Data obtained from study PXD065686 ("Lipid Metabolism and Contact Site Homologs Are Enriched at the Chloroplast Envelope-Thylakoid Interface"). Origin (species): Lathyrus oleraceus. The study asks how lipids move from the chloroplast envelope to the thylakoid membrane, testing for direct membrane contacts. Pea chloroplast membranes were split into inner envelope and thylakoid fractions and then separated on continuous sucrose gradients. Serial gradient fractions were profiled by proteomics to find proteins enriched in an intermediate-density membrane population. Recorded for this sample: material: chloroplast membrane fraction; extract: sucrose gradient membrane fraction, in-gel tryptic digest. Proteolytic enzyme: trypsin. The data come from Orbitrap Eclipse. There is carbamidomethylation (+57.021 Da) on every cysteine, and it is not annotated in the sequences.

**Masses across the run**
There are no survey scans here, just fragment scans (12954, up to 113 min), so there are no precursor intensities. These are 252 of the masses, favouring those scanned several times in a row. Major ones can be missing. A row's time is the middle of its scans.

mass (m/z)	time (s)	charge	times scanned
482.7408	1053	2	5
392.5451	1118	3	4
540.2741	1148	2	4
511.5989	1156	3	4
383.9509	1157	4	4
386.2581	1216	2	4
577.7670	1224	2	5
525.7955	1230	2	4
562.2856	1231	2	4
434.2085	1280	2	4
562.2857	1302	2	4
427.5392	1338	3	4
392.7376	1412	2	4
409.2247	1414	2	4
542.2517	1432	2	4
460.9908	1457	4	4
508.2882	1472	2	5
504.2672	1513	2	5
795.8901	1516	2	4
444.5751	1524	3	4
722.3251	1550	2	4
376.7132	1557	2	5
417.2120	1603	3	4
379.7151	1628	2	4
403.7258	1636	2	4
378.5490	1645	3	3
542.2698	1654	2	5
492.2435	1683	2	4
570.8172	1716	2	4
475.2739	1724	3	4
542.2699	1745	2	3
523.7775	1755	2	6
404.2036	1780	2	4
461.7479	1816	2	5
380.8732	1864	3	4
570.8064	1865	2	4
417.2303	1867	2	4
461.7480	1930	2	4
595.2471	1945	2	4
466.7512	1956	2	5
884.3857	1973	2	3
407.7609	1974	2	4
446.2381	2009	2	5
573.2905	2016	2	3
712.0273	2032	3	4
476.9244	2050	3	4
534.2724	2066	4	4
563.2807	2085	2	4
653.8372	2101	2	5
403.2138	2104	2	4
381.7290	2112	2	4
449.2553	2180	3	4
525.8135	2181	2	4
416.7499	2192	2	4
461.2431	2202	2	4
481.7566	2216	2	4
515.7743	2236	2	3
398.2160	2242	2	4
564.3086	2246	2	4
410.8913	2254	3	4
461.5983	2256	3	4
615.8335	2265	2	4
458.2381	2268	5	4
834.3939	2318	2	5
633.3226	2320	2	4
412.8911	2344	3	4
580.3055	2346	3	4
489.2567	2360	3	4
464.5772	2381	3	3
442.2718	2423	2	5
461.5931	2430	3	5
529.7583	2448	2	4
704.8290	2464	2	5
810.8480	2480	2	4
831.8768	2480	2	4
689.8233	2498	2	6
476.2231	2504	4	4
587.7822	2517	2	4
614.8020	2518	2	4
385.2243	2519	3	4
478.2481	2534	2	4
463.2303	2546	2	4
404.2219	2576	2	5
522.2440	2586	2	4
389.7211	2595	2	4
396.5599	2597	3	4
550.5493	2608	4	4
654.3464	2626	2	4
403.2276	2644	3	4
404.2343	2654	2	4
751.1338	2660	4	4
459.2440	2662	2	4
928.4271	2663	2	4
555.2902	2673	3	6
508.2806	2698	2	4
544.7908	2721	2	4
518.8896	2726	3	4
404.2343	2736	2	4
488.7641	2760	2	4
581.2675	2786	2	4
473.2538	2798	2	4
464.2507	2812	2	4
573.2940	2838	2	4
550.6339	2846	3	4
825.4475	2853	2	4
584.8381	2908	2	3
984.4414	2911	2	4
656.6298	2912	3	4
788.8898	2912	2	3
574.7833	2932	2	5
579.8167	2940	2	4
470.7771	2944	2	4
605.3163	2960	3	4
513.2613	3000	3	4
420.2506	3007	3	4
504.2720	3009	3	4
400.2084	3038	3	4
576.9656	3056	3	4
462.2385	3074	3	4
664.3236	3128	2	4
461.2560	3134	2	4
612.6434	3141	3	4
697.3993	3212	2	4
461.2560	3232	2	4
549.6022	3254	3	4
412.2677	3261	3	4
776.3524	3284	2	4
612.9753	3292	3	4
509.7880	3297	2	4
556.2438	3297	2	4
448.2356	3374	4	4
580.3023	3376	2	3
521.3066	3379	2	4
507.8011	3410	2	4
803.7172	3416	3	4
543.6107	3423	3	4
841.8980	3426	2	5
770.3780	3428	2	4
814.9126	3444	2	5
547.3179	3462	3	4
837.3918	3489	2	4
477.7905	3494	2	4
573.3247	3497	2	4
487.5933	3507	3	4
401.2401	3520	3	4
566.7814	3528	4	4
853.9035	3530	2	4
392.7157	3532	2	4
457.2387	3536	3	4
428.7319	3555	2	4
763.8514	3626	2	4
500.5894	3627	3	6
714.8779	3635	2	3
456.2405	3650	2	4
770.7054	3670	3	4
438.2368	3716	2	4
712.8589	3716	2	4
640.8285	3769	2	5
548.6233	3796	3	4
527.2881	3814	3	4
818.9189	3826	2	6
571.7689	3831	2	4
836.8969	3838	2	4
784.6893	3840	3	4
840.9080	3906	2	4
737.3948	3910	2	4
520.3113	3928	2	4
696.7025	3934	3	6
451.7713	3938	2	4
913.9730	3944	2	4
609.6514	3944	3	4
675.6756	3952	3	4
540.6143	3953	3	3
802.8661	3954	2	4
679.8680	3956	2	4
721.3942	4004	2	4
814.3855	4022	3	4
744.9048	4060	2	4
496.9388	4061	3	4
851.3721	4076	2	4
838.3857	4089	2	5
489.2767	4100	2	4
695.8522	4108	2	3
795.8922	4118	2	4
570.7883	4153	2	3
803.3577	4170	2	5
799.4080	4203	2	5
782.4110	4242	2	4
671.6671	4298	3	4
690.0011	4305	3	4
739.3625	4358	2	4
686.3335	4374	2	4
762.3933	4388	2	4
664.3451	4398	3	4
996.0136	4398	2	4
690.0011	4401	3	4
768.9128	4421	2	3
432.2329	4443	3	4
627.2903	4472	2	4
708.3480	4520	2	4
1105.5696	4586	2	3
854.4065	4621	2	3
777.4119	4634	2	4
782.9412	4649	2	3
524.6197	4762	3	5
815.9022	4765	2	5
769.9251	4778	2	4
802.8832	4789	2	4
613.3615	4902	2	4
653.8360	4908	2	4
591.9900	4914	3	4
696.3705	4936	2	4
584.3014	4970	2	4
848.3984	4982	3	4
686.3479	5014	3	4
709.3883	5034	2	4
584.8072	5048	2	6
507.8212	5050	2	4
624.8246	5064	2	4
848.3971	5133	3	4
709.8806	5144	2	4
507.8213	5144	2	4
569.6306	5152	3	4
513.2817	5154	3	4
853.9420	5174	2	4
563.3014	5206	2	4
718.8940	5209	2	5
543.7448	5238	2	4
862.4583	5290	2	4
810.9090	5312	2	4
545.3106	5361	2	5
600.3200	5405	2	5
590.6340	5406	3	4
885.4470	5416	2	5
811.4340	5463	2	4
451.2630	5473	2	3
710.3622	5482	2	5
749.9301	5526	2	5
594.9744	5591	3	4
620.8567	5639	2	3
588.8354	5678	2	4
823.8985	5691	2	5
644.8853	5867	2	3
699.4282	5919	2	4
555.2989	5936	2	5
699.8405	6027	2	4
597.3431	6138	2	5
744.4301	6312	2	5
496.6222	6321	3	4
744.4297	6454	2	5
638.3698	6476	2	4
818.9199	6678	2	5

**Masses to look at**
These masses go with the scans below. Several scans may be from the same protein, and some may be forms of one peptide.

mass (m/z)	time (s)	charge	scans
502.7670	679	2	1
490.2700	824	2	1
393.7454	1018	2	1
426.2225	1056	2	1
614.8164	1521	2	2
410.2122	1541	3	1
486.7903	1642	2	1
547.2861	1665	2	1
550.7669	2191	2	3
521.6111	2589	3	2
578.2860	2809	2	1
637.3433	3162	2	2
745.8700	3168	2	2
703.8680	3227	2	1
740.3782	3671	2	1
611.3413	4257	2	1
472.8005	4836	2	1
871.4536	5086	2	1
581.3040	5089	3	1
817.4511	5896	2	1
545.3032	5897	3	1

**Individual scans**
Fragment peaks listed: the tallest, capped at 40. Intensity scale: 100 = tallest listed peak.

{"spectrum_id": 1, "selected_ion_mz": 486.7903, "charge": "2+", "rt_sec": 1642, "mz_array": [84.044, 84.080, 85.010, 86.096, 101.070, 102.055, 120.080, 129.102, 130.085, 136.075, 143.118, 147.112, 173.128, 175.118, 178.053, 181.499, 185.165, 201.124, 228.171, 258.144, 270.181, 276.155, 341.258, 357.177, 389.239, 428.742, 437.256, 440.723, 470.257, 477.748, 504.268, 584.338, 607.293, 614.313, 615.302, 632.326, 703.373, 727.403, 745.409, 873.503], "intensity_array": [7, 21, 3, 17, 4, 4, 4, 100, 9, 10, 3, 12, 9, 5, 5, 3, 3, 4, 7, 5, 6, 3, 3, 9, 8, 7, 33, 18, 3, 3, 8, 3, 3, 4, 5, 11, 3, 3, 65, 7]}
Potential peptides:
1. VKLQDLEK | 99%
Fragment assignments: y1-H2O (129.102), y6 (745.409), y7^2 (437.256), K-NH3 immonium (84.080), L/I immonium (86.096), y1 (147.112), y5 (632.326), int(LQD) (357.177), y1-NH3 (130.085), y4 (504.268), y3 (389.239), b2 (228.171), y7 (873.503), E-H2O immonium (84.044), y7-NH3^2 (428.742), y5-NH3 (615.302), y2-H2O (258.144), E immonium (102.055), y5-H2O (614.313), Q immonium (101.070), b3 (341.258), y2 (276.155), y6-H2O (727.403), b5 (584.338)

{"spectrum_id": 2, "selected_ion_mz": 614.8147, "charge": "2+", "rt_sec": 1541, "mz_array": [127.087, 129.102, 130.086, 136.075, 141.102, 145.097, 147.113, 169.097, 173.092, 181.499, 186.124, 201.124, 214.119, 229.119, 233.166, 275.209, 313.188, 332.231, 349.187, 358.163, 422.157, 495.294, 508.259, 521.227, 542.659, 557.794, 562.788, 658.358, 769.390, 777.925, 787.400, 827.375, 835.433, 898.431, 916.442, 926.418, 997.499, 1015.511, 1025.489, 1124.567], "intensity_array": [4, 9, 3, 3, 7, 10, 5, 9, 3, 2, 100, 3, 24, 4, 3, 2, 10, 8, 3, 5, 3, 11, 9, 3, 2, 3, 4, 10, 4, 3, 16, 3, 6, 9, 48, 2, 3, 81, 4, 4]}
Potential peptides:
1. NVVEEYYGKK | 99%
Fragment assignments: a2 (186.124), y8 (1015.511), y7 (916.442), b2 (214.119), y6 (787.400), y4 (495.294), y5 (658.358), b3 (313.188), y1-H2O (129.102), y8^2 (508.259), y7-H2O (898.431), y3 (332.231), int(VEE) (358.163), y1 (147.113), y6-H2O (769.390), int(VE) (229.119), Y immonium (136.075), y8-H2O (997.499), int(EEY) (422.157), int(VEEY) (521.227), y9^2 (557.794), int(YGK) (349.187), y1-NH3 (130.086), int(VE-CO) (201.124), y2 (275.209)

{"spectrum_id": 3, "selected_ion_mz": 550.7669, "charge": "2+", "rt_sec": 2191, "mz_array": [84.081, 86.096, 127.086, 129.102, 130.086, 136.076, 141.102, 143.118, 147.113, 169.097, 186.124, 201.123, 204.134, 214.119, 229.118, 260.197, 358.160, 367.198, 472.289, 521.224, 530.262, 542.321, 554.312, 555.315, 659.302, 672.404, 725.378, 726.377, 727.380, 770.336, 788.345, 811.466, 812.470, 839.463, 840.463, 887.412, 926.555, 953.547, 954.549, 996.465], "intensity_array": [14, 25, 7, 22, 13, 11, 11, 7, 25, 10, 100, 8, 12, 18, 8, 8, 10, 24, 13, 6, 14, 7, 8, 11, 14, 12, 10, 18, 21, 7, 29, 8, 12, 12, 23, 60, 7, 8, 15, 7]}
Against scan 2, the neutral mass is about 128.10 Da lighter. Recurring here: scan 2's b2 and y1. Shifted by that mass: scan 2's y3 to 204.134 (y2 here), y4 to 367.198 (y3 here), y5 to 530.262 (y4 here), y6 to 659.302 (y5 here), y7 to 788.345 (y6 here).
Potential peptides:
1. NVVEEYYGK | 99%
Fragment assignments: a2 (186.124), y7 (887.412), y6 (788.345), y1 (147.113), y3 (367.198), y1-H2O (129.102), b2 (214.119), y4 (530.262), y5 (659.302), K-NH3 immonium (84.081), y1-NH3 (130.086), y2 (204.134), Y immonium (136.076), int(VEE) (358.160), int(VE-CO) (201.123), int(VE) (229.118), y6-H2O (770.336), int(VEEY) (521.224)

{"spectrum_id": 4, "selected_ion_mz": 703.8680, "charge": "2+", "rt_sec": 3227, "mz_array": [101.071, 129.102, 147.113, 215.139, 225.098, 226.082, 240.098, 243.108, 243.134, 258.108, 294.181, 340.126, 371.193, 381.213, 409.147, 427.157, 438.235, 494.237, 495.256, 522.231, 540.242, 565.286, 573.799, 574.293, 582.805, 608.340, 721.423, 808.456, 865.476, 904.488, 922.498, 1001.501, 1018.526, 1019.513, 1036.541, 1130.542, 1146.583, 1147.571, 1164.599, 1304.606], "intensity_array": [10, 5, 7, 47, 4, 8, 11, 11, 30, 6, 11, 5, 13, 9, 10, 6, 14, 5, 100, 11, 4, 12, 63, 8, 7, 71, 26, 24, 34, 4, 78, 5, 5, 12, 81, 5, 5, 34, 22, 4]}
Potential peptides:
1. LEQNGGSIIGGSFK | 99%
Fragment assignments: y5 (495.256), y11 (1036.541), y10 (922.498), y6 (608.340), y12-H2O^2 (573.799), a2 (215.139), y9 (865.476), y12-NH3 (1147.571), b2 (243.134), y7 (721.423), y8 (808.456), y12 (1164.599), y4 (438.235), b3 (371.193), y11-NH3 (1019.513), y2 (294.181), int(EQ-H2O) (240.098), int(QN) (243.108), Q immonium (101.071), y3 (381.213), y12-NH3^2 (574.293), y1 (147.113), y12^2 (582.805), int(EQ) (258.108), y12-H2O (1146.583), y1-H2O (129.102), y11-H2O (1018.526), y10-H2O (904.488)

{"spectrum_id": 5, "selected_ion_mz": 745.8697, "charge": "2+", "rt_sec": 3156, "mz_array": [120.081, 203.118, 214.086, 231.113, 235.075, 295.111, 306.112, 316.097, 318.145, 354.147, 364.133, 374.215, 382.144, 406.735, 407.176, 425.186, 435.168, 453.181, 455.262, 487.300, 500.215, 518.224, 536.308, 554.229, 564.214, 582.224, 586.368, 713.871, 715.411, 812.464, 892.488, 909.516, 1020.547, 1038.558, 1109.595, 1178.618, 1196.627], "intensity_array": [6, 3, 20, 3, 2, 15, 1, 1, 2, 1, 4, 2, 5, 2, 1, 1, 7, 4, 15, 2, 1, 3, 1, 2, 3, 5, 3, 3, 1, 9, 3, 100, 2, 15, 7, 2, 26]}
Potential peptides:
1. FM[Oxidation]SAEPPEVIQAR | 99%
Fragment assignments: y8 (909.516), y11 (1196.627), y8^2 (455.262), b2 (295.111), y9 (1038.558), y7 (812.464), b4-H2O (435.168), y10 (1109.595), F immonium (120.081), b3 (382.144), b5 (582.224), b3-H2O (364.133), b4 (453.181), y8-NH3 (892.488), b5-H2O (564.214), b5-CH4SO (518.224), parent-CH4SO^2 (713.871), y5 (586.368), b2-CH4SO (231.113), a5 (554.229), y4 (487.300), y9-H2O (1020.547), y3 (374.215), y7^2 (406.735), int(M[Oxidation]S) (235.075), y11-H2O (1178.618), b3-CH4SO (318.145), y6 (715.411), int(PPEVI) (536.308), a4 (425.186), int(M[Oxidation]SA) (306.112), a3 (354.147)

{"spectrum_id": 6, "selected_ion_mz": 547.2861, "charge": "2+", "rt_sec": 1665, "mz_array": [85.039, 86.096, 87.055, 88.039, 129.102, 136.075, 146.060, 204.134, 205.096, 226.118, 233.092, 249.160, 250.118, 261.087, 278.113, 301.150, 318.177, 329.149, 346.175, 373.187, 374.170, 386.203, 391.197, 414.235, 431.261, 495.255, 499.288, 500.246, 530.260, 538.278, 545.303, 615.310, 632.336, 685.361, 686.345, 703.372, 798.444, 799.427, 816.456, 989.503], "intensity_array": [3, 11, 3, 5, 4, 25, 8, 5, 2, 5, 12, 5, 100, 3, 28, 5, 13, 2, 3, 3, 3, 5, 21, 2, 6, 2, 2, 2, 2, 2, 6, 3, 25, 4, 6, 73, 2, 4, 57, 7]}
Potential peptides:
1. NYIASNLNGK | 99%
Fragment assignments: a2 (250.118), y7 (703.372), y8 (816.456), b2 (278.113), Y immonium (136.075), y6 (632.336), b3 (391.197), y3 (318.177), L/I immonium (86.096), y5 (545.303), y7-NH3 (686.345), y4 (431.261), int(IASN) (386.203), y2 (204.134), y3-NH3 (301.150), y7-H2O (685.361), y8-NH3 (799.427), y1-H2O (129.102), a1 (87.055), y6-NH3 (615.310), b3-H2O (373.187), b2-NH3 (261.087), b3-NH3 (374.170), parent-H2O^2 (538.278), y4-NH3 (414.235), y8-H2O (798.444)

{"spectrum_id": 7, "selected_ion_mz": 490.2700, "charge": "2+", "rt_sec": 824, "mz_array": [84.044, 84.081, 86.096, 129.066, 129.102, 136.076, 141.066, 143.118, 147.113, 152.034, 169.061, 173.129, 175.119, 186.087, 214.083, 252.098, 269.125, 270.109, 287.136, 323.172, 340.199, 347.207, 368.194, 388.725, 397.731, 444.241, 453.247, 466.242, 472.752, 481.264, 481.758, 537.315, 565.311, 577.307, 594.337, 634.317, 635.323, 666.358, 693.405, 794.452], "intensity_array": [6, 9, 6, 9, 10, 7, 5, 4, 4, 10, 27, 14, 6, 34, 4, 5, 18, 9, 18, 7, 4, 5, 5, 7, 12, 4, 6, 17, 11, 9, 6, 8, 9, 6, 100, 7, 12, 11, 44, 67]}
Potential peptides:
1. GQTVGSFRK | 99%
Fragment assignments: y5 (594.337), y7 (794.452), y6 (693.405), b2 (186.087), b2-NH3 (169.061), b3-H2O (269.125), b3 (287.136), y7^2 (397.731), y1-H2O (129.102), K-NH3 immonium (84.081), parent-H2O^2 (481.264), b3-NH3 (270.109), y4 (537.315), y7-H2O^2 (388.725), Q-NH3 immonium (84.044), y5-NH3 (577.307), y8-NH3^2 (453.247), parent-NH3^2 (481.758), y6^2 (347.207), b4-H2O (368.194), y1 (147.113)

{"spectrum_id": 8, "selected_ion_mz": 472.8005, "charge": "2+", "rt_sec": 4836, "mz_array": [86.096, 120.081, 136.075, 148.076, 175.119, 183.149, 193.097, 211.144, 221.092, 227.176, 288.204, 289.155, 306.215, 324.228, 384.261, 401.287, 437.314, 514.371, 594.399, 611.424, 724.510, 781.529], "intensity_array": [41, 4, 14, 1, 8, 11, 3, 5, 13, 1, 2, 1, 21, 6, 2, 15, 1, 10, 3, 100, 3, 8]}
Potential peptides:
1. YGIPILIR | 99%
Fragment assignments: y5 (611.424), L/I immonium (86.096), y5^2 (306.215), y3 (401.287), Y immonium (136.075), b2 (221.092), int(IP-CO) (183.149), y4 (514.371), y1 (175.119), y7 (781.529), int(IPI) (324.228), int(IP) (211.144), a2 (193.097), y5-NH3 (594.399), y6 (724.510), y3-NH3 (384.261), y2 (288.204), int(IPIL) (437.314), int(IL) (227.176)

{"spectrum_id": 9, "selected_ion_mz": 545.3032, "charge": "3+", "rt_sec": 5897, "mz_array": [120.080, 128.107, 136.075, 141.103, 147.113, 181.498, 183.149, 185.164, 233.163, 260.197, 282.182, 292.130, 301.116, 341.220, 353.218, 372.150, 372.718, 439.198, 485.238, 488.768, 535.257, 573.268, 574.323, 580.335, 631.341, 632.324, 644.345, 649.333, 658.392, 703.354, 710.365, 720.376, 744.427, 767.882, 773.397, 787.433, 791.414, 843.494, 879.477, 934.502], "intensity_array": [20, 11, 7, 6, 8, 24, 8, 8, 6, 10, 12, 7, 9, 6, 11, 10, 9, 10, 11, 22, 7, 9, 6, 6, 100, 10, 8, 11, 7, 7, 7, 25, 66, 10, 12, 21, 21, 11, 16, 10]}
Potential peptides:
1. QYFPLAAVIGQDAIK | 99%
Fragment assignments: y6 (631.341), y7 (744.427), b6 (720.376), b7 (791.414), F immonium (120.080), b7-H2O (773.397), int(PLA) (282.182), int(PLAA) (353.218), b5 (649.333), y8 (843.494), b3 (439.198), y2 (260.197), int(GQDA) (372.150), int(GQD) (301.116), y7^2 (372.718), y1 (147.113), b2 (292.130), Y immonium (136.075), b6-NH3 (703.354), y5 (574.323), int(AVIG) (341.220)

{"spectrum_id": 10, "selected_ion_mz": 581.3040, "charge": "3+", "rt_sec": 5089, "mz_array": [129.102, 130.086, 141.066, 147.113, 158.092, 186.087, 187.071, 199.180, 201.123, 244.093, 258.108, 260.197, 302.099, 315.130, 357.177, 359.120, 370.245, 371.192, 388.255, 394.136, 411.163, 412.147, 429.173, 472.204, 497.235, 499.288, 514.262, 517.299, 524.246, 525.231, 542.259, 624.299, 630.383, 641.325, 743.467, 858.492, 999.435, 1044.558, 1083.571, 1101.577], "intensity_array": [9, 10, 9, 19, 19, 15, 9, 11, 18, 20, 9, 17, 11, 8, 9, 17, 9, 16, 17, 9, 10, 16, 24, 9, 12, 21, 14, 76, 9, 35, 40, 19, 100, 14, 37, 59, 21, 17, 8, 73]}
Potential peptides:
1. NAGADLVGGEDLIEQIK | 99%
Fragment assignments: y5 (630.383), y4 (517.299), y10 (1101.577), y7 (858.492), b6 (542.259), y6 (743.467), b6-NH3 (525.231), b5 (429.173), b11 (999.435), y4-H2O (499.288), int(GAD) (244.093), a2 (158.092), b7-NH3 (624.299), y1 (147.113), int(GGED) (359.120), y9 (1044.558), y2 (260.197), y3 (388.255), b5-NH3 (412.147), int(IEQ) (371.192), b2 (186.087), b7 (641.325), a6 (514.262), int(GED) (302.099), y1-NH3 (130.086), b5-H2O (411.163), int(GADL) (357.177), y1-H2O (129.102), int(AD) (187.071), b6-H2O (524.246), y3-H2O (370.245), int(EQ) (258.108), y10-H2O (1083.571), int(AGAD) (315.130)

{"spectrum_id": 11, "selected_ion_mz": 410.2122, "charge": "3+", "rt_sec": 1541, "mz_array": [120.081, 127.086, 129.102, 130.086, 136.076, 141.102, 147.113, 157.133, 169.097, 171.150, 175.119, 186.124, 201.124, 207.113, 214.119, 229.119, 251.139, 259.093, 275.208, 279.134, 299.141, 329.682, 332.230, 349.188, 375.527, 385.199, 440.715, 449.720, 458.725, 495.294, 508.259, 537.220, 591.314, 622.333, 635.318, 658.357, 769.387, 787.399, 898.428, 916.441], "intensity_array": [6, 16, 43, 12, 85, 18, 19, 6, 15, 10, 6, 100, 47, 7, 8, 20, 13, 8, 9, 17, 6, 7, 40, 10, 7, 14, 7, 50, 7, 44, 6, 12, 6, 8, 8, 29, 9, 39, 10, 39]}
The same neutral mass as scan 2, in a different charge state and at about the same time. Shared peaks include that scan's y1, y2, y3, y4, y5, y6, y7 and y8^2.
Potential peptides:
1. NVVEEYYGKK | 99%
Fragment assignments: a2 (186.124), Y immonium (136.076), y7-H2O^2 (449.720), int(VE-CO) (201.124), y4 (495.294), y1-H2O (129.102), y3 (332.230), y7 (916.441), y6 (787.399), y5 (658.357), int(VE) (229.119), y1 (147.113), y6-H2O^2 (385.199), y1-NH3 (130.086), y7-H2O (898.428), int(YGK) (349.188), y6-H2O (769.387), y2 (275.208), b2 (214.119), int(EE) (259.093), y5^2 (329.682), y7^2 (458.725), y8^2 (508.259)

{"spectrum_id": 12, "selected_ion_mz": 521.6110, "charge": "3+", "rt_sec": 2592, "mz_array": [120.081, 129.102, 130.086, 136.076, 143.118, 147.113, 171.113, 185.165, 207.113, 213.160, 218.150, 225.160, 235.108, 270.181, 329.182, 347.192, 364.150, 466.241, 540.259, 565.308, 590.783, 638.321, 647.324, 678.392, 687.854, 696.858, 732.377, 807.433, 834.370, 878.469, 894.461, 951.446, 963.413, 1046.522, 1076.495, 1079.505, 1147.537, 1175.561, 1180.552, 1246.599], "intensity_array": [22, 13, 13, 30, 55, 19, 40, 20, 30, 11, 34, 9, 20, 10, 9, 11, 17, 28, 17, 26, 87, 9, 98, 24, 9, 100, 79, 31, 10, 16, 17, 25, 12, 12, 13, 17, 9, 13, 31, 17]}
Potential peptides:
1. VAVLTQGERFDEAK | 99%
Fragment assignments: y12^2 (696.858), y11^2 (647.324), y10^2 (590.783), y13^2 (732.377), a2 (143.118), b2 (171.113), y2 (218.150), y10 (1180.552), y8 (951.446), F immonium (120.081), int(VL-CO) (185.165), y1 (147.113), y9^2 (540.259), y9 (1079.505), y1-H2O (129.102), y1-NH3 (130.086), y3 (347.192), int(VL) (213.160), b3 (270.181), y11-H2O^2 (638.321), y12-H2O^2 (687.854), y3-H2O (329.182)

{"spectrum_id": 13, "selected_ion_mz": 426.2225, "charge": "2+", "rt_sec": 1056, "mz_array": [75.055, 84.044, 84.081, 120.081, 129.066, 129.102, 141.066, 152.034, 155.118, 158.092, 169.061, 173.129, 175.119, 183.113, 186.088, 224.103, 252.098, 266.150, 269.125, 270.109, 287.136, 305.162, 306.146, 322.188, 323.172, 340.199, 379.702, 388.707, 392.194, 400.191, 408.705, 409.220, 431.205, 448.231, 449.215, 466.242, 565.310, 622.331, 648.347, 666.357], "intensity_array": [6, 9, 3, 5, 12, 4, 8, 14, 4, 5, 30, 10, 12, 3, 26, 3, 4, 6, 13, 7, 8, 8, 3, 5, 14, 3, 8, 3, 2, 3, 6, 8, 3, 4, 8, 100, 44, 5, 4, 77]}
Relative to scan 7, the neutral mass is about 128.09 Da lighter. The peaks in common include that scan's b2 and b3. Shifted by that mass: that scan's y4 to 409.220 (y3 here), y5 to 466.242 (y4 here), y6 to 565.310 (y5 here), y7 to 666.357 (y6 here).
Potential peptides:
1. GQTVGSFR | 99%
Fragment assignments: y4 (466.242), y6 (666.357), y5 (565.310), b2-NH3 (169.061), b2 (186.088), b3-H2O (269.125), y1 (175.119), Q-NH3 immonium (84.044), y3 (409.220), y2-NH3 (305.162), b3 (287.136), y4-NH3 (449.215), b3-NH3 (270.109), F immonium (120.081), y2 (322.188), a2 (158.092), y6-H2O (648.347), y4-H2O (448.231), y7-H2O^2 (388.707), y3-NH3 (392.194)

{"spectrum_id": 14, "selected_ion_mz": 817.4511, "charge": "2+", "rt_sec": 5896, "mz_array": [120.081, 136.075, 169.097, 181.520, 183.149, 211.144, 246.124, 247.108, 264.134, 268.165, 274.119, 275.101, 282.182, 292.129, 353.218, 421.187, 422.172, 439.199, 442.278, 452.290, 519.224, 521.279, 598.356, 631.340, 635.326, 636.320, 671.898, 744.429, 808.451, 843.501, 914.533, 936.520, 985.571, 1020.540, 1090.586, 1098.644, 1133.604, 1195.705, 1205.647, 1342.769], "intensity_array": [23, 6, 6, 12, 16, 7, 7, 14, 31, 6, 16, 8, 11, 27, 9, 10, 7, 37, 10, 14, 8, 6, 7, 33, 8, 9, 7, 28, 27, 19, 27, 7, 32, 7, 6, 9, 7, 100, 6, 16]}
The same neutral mass as scan 9, at another charge and at about the same time. Recurring here: scan 9's b2, b3, y6, y7 and y8.
Potential peptides:
1. QYFPLAAVIGQDAIK | 99%
Fragment assignments: y12 (1195.705), b3 (439.199), y6 (631.340), y10 (985.571), a2 (264.134), y7 (744.429), parent-H2O^2 (808.451), y9 (914.533), b2 (292.129), F immonium (120.081), y8 (843.501), b2-H2O (274.119), y13 (1342.769), int(PL-CO) (183.149), int(PLAAV) (452.290), int(PLA) (282.182), b3-H2O (421.187), y11 (1098.644), int(PLAA) (353.218), b4-NH3 (519.224), b2-NH3 (275.101), int(PL) (211.144), y12^2 (598.356), y13^2 (671.898), b3-NH3 (422.172), Y immonium (136.075), int(YFPL) (521.279)

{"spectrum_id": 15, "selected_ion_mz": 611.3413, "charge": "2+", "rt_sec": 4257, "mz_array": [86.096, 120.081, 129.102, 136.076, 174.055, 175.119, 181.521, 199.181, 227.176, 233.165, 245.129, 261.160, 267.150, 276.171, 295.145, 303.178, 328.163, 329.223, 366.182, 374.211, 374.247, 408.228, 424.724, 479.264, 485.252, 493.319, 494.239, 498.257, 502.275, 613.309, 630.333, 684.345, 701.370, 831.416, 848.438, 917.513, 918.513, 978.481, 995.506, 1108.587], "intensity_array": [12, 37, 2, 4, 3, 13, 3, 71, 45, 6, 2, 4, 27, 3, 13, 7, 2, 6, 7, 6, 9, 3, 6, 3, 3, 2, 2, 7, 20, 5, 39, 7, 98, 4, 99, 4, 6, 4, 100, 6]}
Potential peptides:
1. LLFFAQQAQR | 99%
Fragment assignments: y8 (995.506), y7 (848.438), y6 (701.370), a2 (199.181), b2 (227.176), y5 (630.333), F immonium (120.081), int(FF-CO) (267.150), y4 (502.275), int(FF) (295.145), y1 (175.119), L/I immonium (86.096), b3 (374.247), int(FFA) (366.182), y6-NH3 (684.345), y8^2 (498.257), y2 (303.178), int(LF-CO) (233.165), y7^2 (424.724), y9 (1108.587), y5-NH3 (613.309), y7-NH3 (831.416), y8-NH3 (978.481), int(LF) (261.160), int(LFFA) (479.264), int(LFF) (408.228), y4-NH3 (485.252), int(FFAQ) (494.239), int(AQQ) (328.163)

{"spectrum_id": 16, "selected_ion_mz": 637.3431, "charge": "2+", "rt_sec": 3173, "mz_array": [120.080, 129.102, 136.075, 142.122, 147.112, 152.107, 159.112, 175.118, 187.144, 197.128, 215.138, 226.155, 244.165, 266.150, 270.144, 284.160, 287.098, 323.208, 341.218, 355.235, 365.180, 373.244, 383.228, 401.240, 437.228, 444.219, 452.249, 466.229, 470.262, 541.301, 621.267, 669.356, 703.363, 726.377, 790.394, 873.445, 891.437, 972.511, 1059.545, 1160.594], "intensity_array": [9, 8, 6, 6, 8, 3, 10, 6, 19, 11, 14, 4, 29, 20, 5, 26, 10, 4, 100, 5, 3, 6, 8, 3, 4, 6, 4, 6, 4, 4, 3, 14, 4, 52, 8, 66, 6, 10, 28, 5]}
Potential peptides:
1. LTSVFGGAAEPPK | 99%
Fragment assignments: y3 (341.218), y9 (873.445), y8 (726.377), y2 (244.165), y11 (1059.545), b3-H2O (284.160), a2 (187.144), b2 (215.138), y7 (669.356), b2-H2O (197.128), y10 (972.511), F immonium (120.080), b4-H2O (383.228), y1 (147.112), y1-H2O (129.102), a4 (373.244), y12 (1160.594), y5 (541.301), y9^2 (437.228), y3-H2O (323.208), y4-H2O (452.249), y4 (470.262), y2-H2O (226.155), b4 (401.240)

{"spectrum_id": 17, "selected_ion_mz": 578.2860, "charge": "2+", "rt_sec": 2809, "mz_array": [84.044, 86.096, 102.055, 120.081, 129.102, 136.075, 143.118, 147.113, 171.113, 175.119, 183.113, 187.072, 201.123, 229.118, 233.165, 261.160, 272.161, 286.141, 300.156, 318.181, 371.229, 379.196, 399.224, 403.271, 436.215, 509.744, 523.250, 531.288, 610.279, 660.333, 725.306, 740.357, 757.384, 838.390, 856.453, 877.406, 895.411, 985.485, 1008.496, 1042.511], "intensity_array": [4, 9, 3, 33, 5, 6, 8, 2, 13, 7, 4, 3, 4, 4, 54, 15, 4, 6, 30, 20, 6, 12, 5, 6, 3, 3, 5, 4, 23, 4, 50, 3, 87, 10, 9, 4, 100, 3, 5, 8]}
Potential peptides:
1. FLGIDSSSSSR | 99%
Fragment assignments: y9 (895.411), a2 (233.165), y7 (725.306), F immonium (120.081), y6 (610.279), b3 (318.181), b2 (261.160), int(LG) (171.113), y8 (838.390), L/I immonium (86.096), int(LG-CO) (143.118), y1 (175.119), int(GID) (286.141), y10 (1008.496), int(LGID) (399.224), y5 (523.250), int(ID-CO) (201.123), y9-H2O (877.406), int(ID) (229.118), y4 (436.215)

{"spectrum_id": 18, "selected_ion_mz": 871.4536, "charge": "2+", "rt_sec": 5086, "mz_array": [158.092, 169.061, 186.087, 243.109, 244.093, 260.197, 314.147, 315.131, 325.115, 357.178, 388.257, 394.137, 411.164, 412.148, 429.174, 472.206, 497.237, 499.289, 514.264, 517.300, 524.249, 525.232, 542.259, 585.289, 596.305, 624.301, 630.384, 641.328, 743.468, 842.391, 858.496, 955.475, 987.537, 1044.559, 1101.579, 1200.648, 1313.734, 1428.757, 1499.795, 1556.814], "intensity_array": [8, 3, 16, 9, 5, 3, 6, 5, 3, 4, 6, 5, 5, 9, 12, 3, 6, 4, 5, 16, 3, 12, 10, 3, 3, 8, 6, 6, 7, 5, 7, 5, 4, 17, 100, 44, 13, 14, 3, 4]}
Same neutral mass as scan 10, in a different charge state and at about the same time. The peaks in common include that scan's y2, y3, y4, y5, y6, y7, y9 and y10.
Potential peptides:
1. NAGADLVGGEDLIEQIK | 99%
Fragment assignments: y10 (1101.579), y11 (1200.648), y9 (1044.559), y4 (517.300), b2 (186.087), y13 (1428.757), y12 (1313.734), b6-NH3 (525.232), b5 (429.174), b6 (542.259), b3 (243.109), b5-NH3 (412.148), b7-NH3 (624.301), a2 (158.092), y6 (743.468), y7 (858.496), y5 (630.384), y3 (388.257), b4 (314.147), b7 (641.328), int(AGAD) (315.131), a6 (514.264), b5-H2O (411.164), int(GAD) (244.093), y15 (1556.814), int(GADL) (357.178), y8 (987.537), y4-H2O (499.289), b2-NH3 (169.061), y2 (260.197), b6-H2O (524.249), y14 (1499.795)

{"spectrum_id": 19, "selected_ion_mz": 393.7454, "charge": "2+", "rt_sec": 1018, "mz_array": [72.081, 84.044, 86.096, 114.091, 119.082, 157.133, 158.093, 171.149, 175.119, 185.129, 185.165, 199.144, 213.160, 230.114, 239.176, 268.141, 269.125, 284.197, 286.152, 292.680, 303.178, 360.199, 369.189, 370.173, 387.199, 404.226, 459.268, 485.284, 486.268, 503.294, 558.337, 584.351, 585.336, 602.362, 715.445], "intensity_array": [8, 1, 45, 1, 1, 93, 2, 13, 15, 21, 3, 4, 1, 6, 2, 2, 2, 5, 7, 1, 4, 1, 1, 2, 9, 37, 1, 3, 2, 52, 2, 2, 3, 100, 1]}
Potential peptides:
1. AIVVTQR | 99%
Fragment assignments: y5 (602.362), a2 (157.133), y4 (503.294), L/I immonium (86.096), y3 (404.226), b2 (185.129), y1 (175.119), int(VV-CO) (171.149), y3-NH3 (387.199), V immonium (72.081), y2-NH3 (286.152), int(TQ) (230.114), b3 (284.197), int(VV) (199.144), y2 (303.178), int(IV-CO) (185.165), y4-H2O (485.284), y5-NH3 (585.336), y4-NH3 (486.268), y5-H2O (584.351), y1-NH3 (158.093), y5-H2O^2 (292.680), y6 (715.445), int(IV) (213.160), Q-NH3 immonium (84.044)

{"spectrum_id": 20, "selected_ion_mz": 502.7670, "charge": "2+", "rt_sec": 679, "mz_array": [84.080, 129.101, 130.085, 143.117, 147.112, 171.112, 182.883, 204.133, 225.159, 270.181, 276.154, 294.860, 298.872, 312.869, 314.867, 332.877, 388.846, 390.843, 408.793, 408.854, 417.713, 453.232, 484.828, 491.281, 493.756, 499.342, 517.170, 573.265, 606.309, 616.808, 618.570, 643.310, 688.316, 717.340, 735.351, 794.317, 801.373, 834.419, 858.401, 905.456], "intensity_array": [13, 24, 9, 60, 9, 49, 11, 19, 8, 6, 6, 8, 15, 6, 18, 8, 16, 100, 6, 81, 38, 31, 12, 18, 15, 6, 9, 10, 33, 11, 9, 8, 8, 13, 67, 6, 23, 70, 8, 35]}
Potential peptides:
1. VAVEDSKEK | 99%
Fragment assignments: y7 (834.419), y6 (735.351), a2 (143.117), b2 (171.112), y7^2 (417.713), y8 (905.456), y5 (606.309), y8^2 (453.232), y1-H2O (129.101), y4 (491.281), parent-H2O^2 (493.756), y6-H2O (717.340), K-NH3 immonium (84.080), y1 (147.112), y1-NH3 (130.085), y2 (276.154), b3 (270.181)

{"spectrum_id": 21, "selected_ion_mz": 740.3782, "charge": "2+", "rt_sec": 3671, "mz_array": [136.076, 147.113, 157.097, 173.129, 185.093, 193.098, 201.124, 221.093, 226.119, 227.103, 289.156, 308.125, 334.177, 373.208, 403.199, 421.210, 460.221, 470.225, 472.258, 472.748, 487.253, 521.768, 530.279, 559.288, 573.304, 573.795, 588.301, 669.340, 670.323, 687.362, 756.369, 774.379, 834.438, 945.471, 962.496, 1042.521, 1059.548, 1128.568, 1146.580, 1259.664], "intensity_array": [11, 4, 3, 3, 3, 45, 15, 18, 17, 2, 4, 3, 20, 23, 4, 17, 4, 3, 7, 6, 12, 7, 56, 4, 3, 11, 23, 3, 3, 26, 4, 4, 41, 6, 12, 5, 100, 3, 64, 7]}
Potential peptides:
1. GYISPQFVTNPEK | 99%
Fragment assignments: y9 (1059.548), y10 (1146.580), y9^2 (530.279), a2 (193.098), y7 (834.438), y3 (373.208), y5 (588.301), b3 (334.177), b2 (221.093), b4 (421.210), int(PQ) (226.119), int(IS) (201.124), y4 (487.253), y8 (962.496), Y immonium (136.076), y10^2 (573.795), y11 (1259.664), y9-NH3^2 (521.768), int(PQFV) (472.258), y8-NH3 (945.471), y8-H2O^2 (472.748), y9-NH3 (1042.521), b4-H2O (403.199), int(SPQF) (460.221), y1 (147.113), int(IS-CO) (173.129), int(SP-CO) (157.097), int(PQFVT) (573.304), y10-H2O (1128.568), int(SP) (185.093), y4-NH3 (470.225), int(PE) (227.103)

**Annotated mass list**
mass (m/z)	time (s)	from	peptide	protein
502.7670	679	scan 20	VAVEDSKEK	Protein SLOW GREEN 1, chloroplastic (A0A9D4ZX40)
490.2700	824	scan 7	GQTVGSFRK	Protoporphyrinogen oxidase (A0A9D5A5Z7)
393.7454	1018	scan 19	AIVVTQR	SIR
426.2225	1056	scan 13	GQTVGSFR	Protoporphyrinogen oxidase (A0A9D5A5Z7)
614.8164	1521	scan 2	NVVEEYYGKK	SIR
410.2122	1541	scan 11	NVVEEYYGKK	SIR
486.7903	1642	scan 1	VKLQDLEK	a variant or close relative of SIR
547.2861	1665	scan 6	NYIASNLNGK	SIR
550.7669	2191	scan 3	NVVEEYYGK	SIR
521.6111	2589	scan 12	VAVLTQGERFDEAK	Ribosomal protein (A0A9D4VTE2)
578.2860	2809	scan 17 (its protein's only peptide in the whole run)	FLGIDSSSSSR	Sphingoid long-chain bases kinase 2 (A0A9D4XY78) (rests on one peptide)
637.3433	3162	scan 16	LTSVFGGAAEPPK	Phosphoribulokinase (A0A9D4YIG8)
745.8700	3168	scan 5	FM[Oxidation]SAEPPEVIQAR	SIR
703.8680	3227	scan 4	LEQNGGSIIGGSFK	Protoporphyrinogen oxidase (A0A9D5A5Z7)
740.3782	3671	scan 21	GYISPQFVTNPEK	RuBisCO large subunit-binding protein subunit alpha, chloroplastic (P08926)
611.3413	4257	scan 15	LLFFAQQAQR	CHLD
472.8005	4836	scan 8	YGIPILIR	Bifunctional aspartokinase/homoserine dehydrogenase 1 (A0A9D4ZWH6)
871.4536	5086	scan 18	NAGADLVGGEDLIEQIK	Ribosomal protein (A0A9D4VTE2)
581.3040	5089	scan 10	NAGADLVGGEDLIEQIK	Ribosomal protein (A0A9D4VTE2)
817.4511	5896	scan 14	QYFPLAAVIGQDAIK	CHLD
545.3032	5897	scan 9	QYFPLAAVIGQDAIK	CHLD

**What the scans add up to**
- Scans 1, 2, 3, 5, 6, 11 and 19: 6 peptides of Sulfite reductase [ferredoxin], chloroplastic (SIR, Q75NZ0) or of its close relatives.
- Scans 4, 7 and 13: 3 peptides of Protoporphyrinogen oxidase (KIW84_064321, A0A9D5A5Z7). These scans cover residues 246-259 and 281-289 of its 550 residues.
- Scans 9, 14 and 15: 2 peptides of Magnesium-chelatase subunit ChlD, chloroplastic (CHLD, O22437). These scans cover residues 75-89 and 463-472 of its 754 residues.
- Scans 10, 12 and 18: 2 peptides of Ribosomal protein (KIW84_074861, A0A9D4VTE2). These scans cover residues 208-238 of its 370 residues.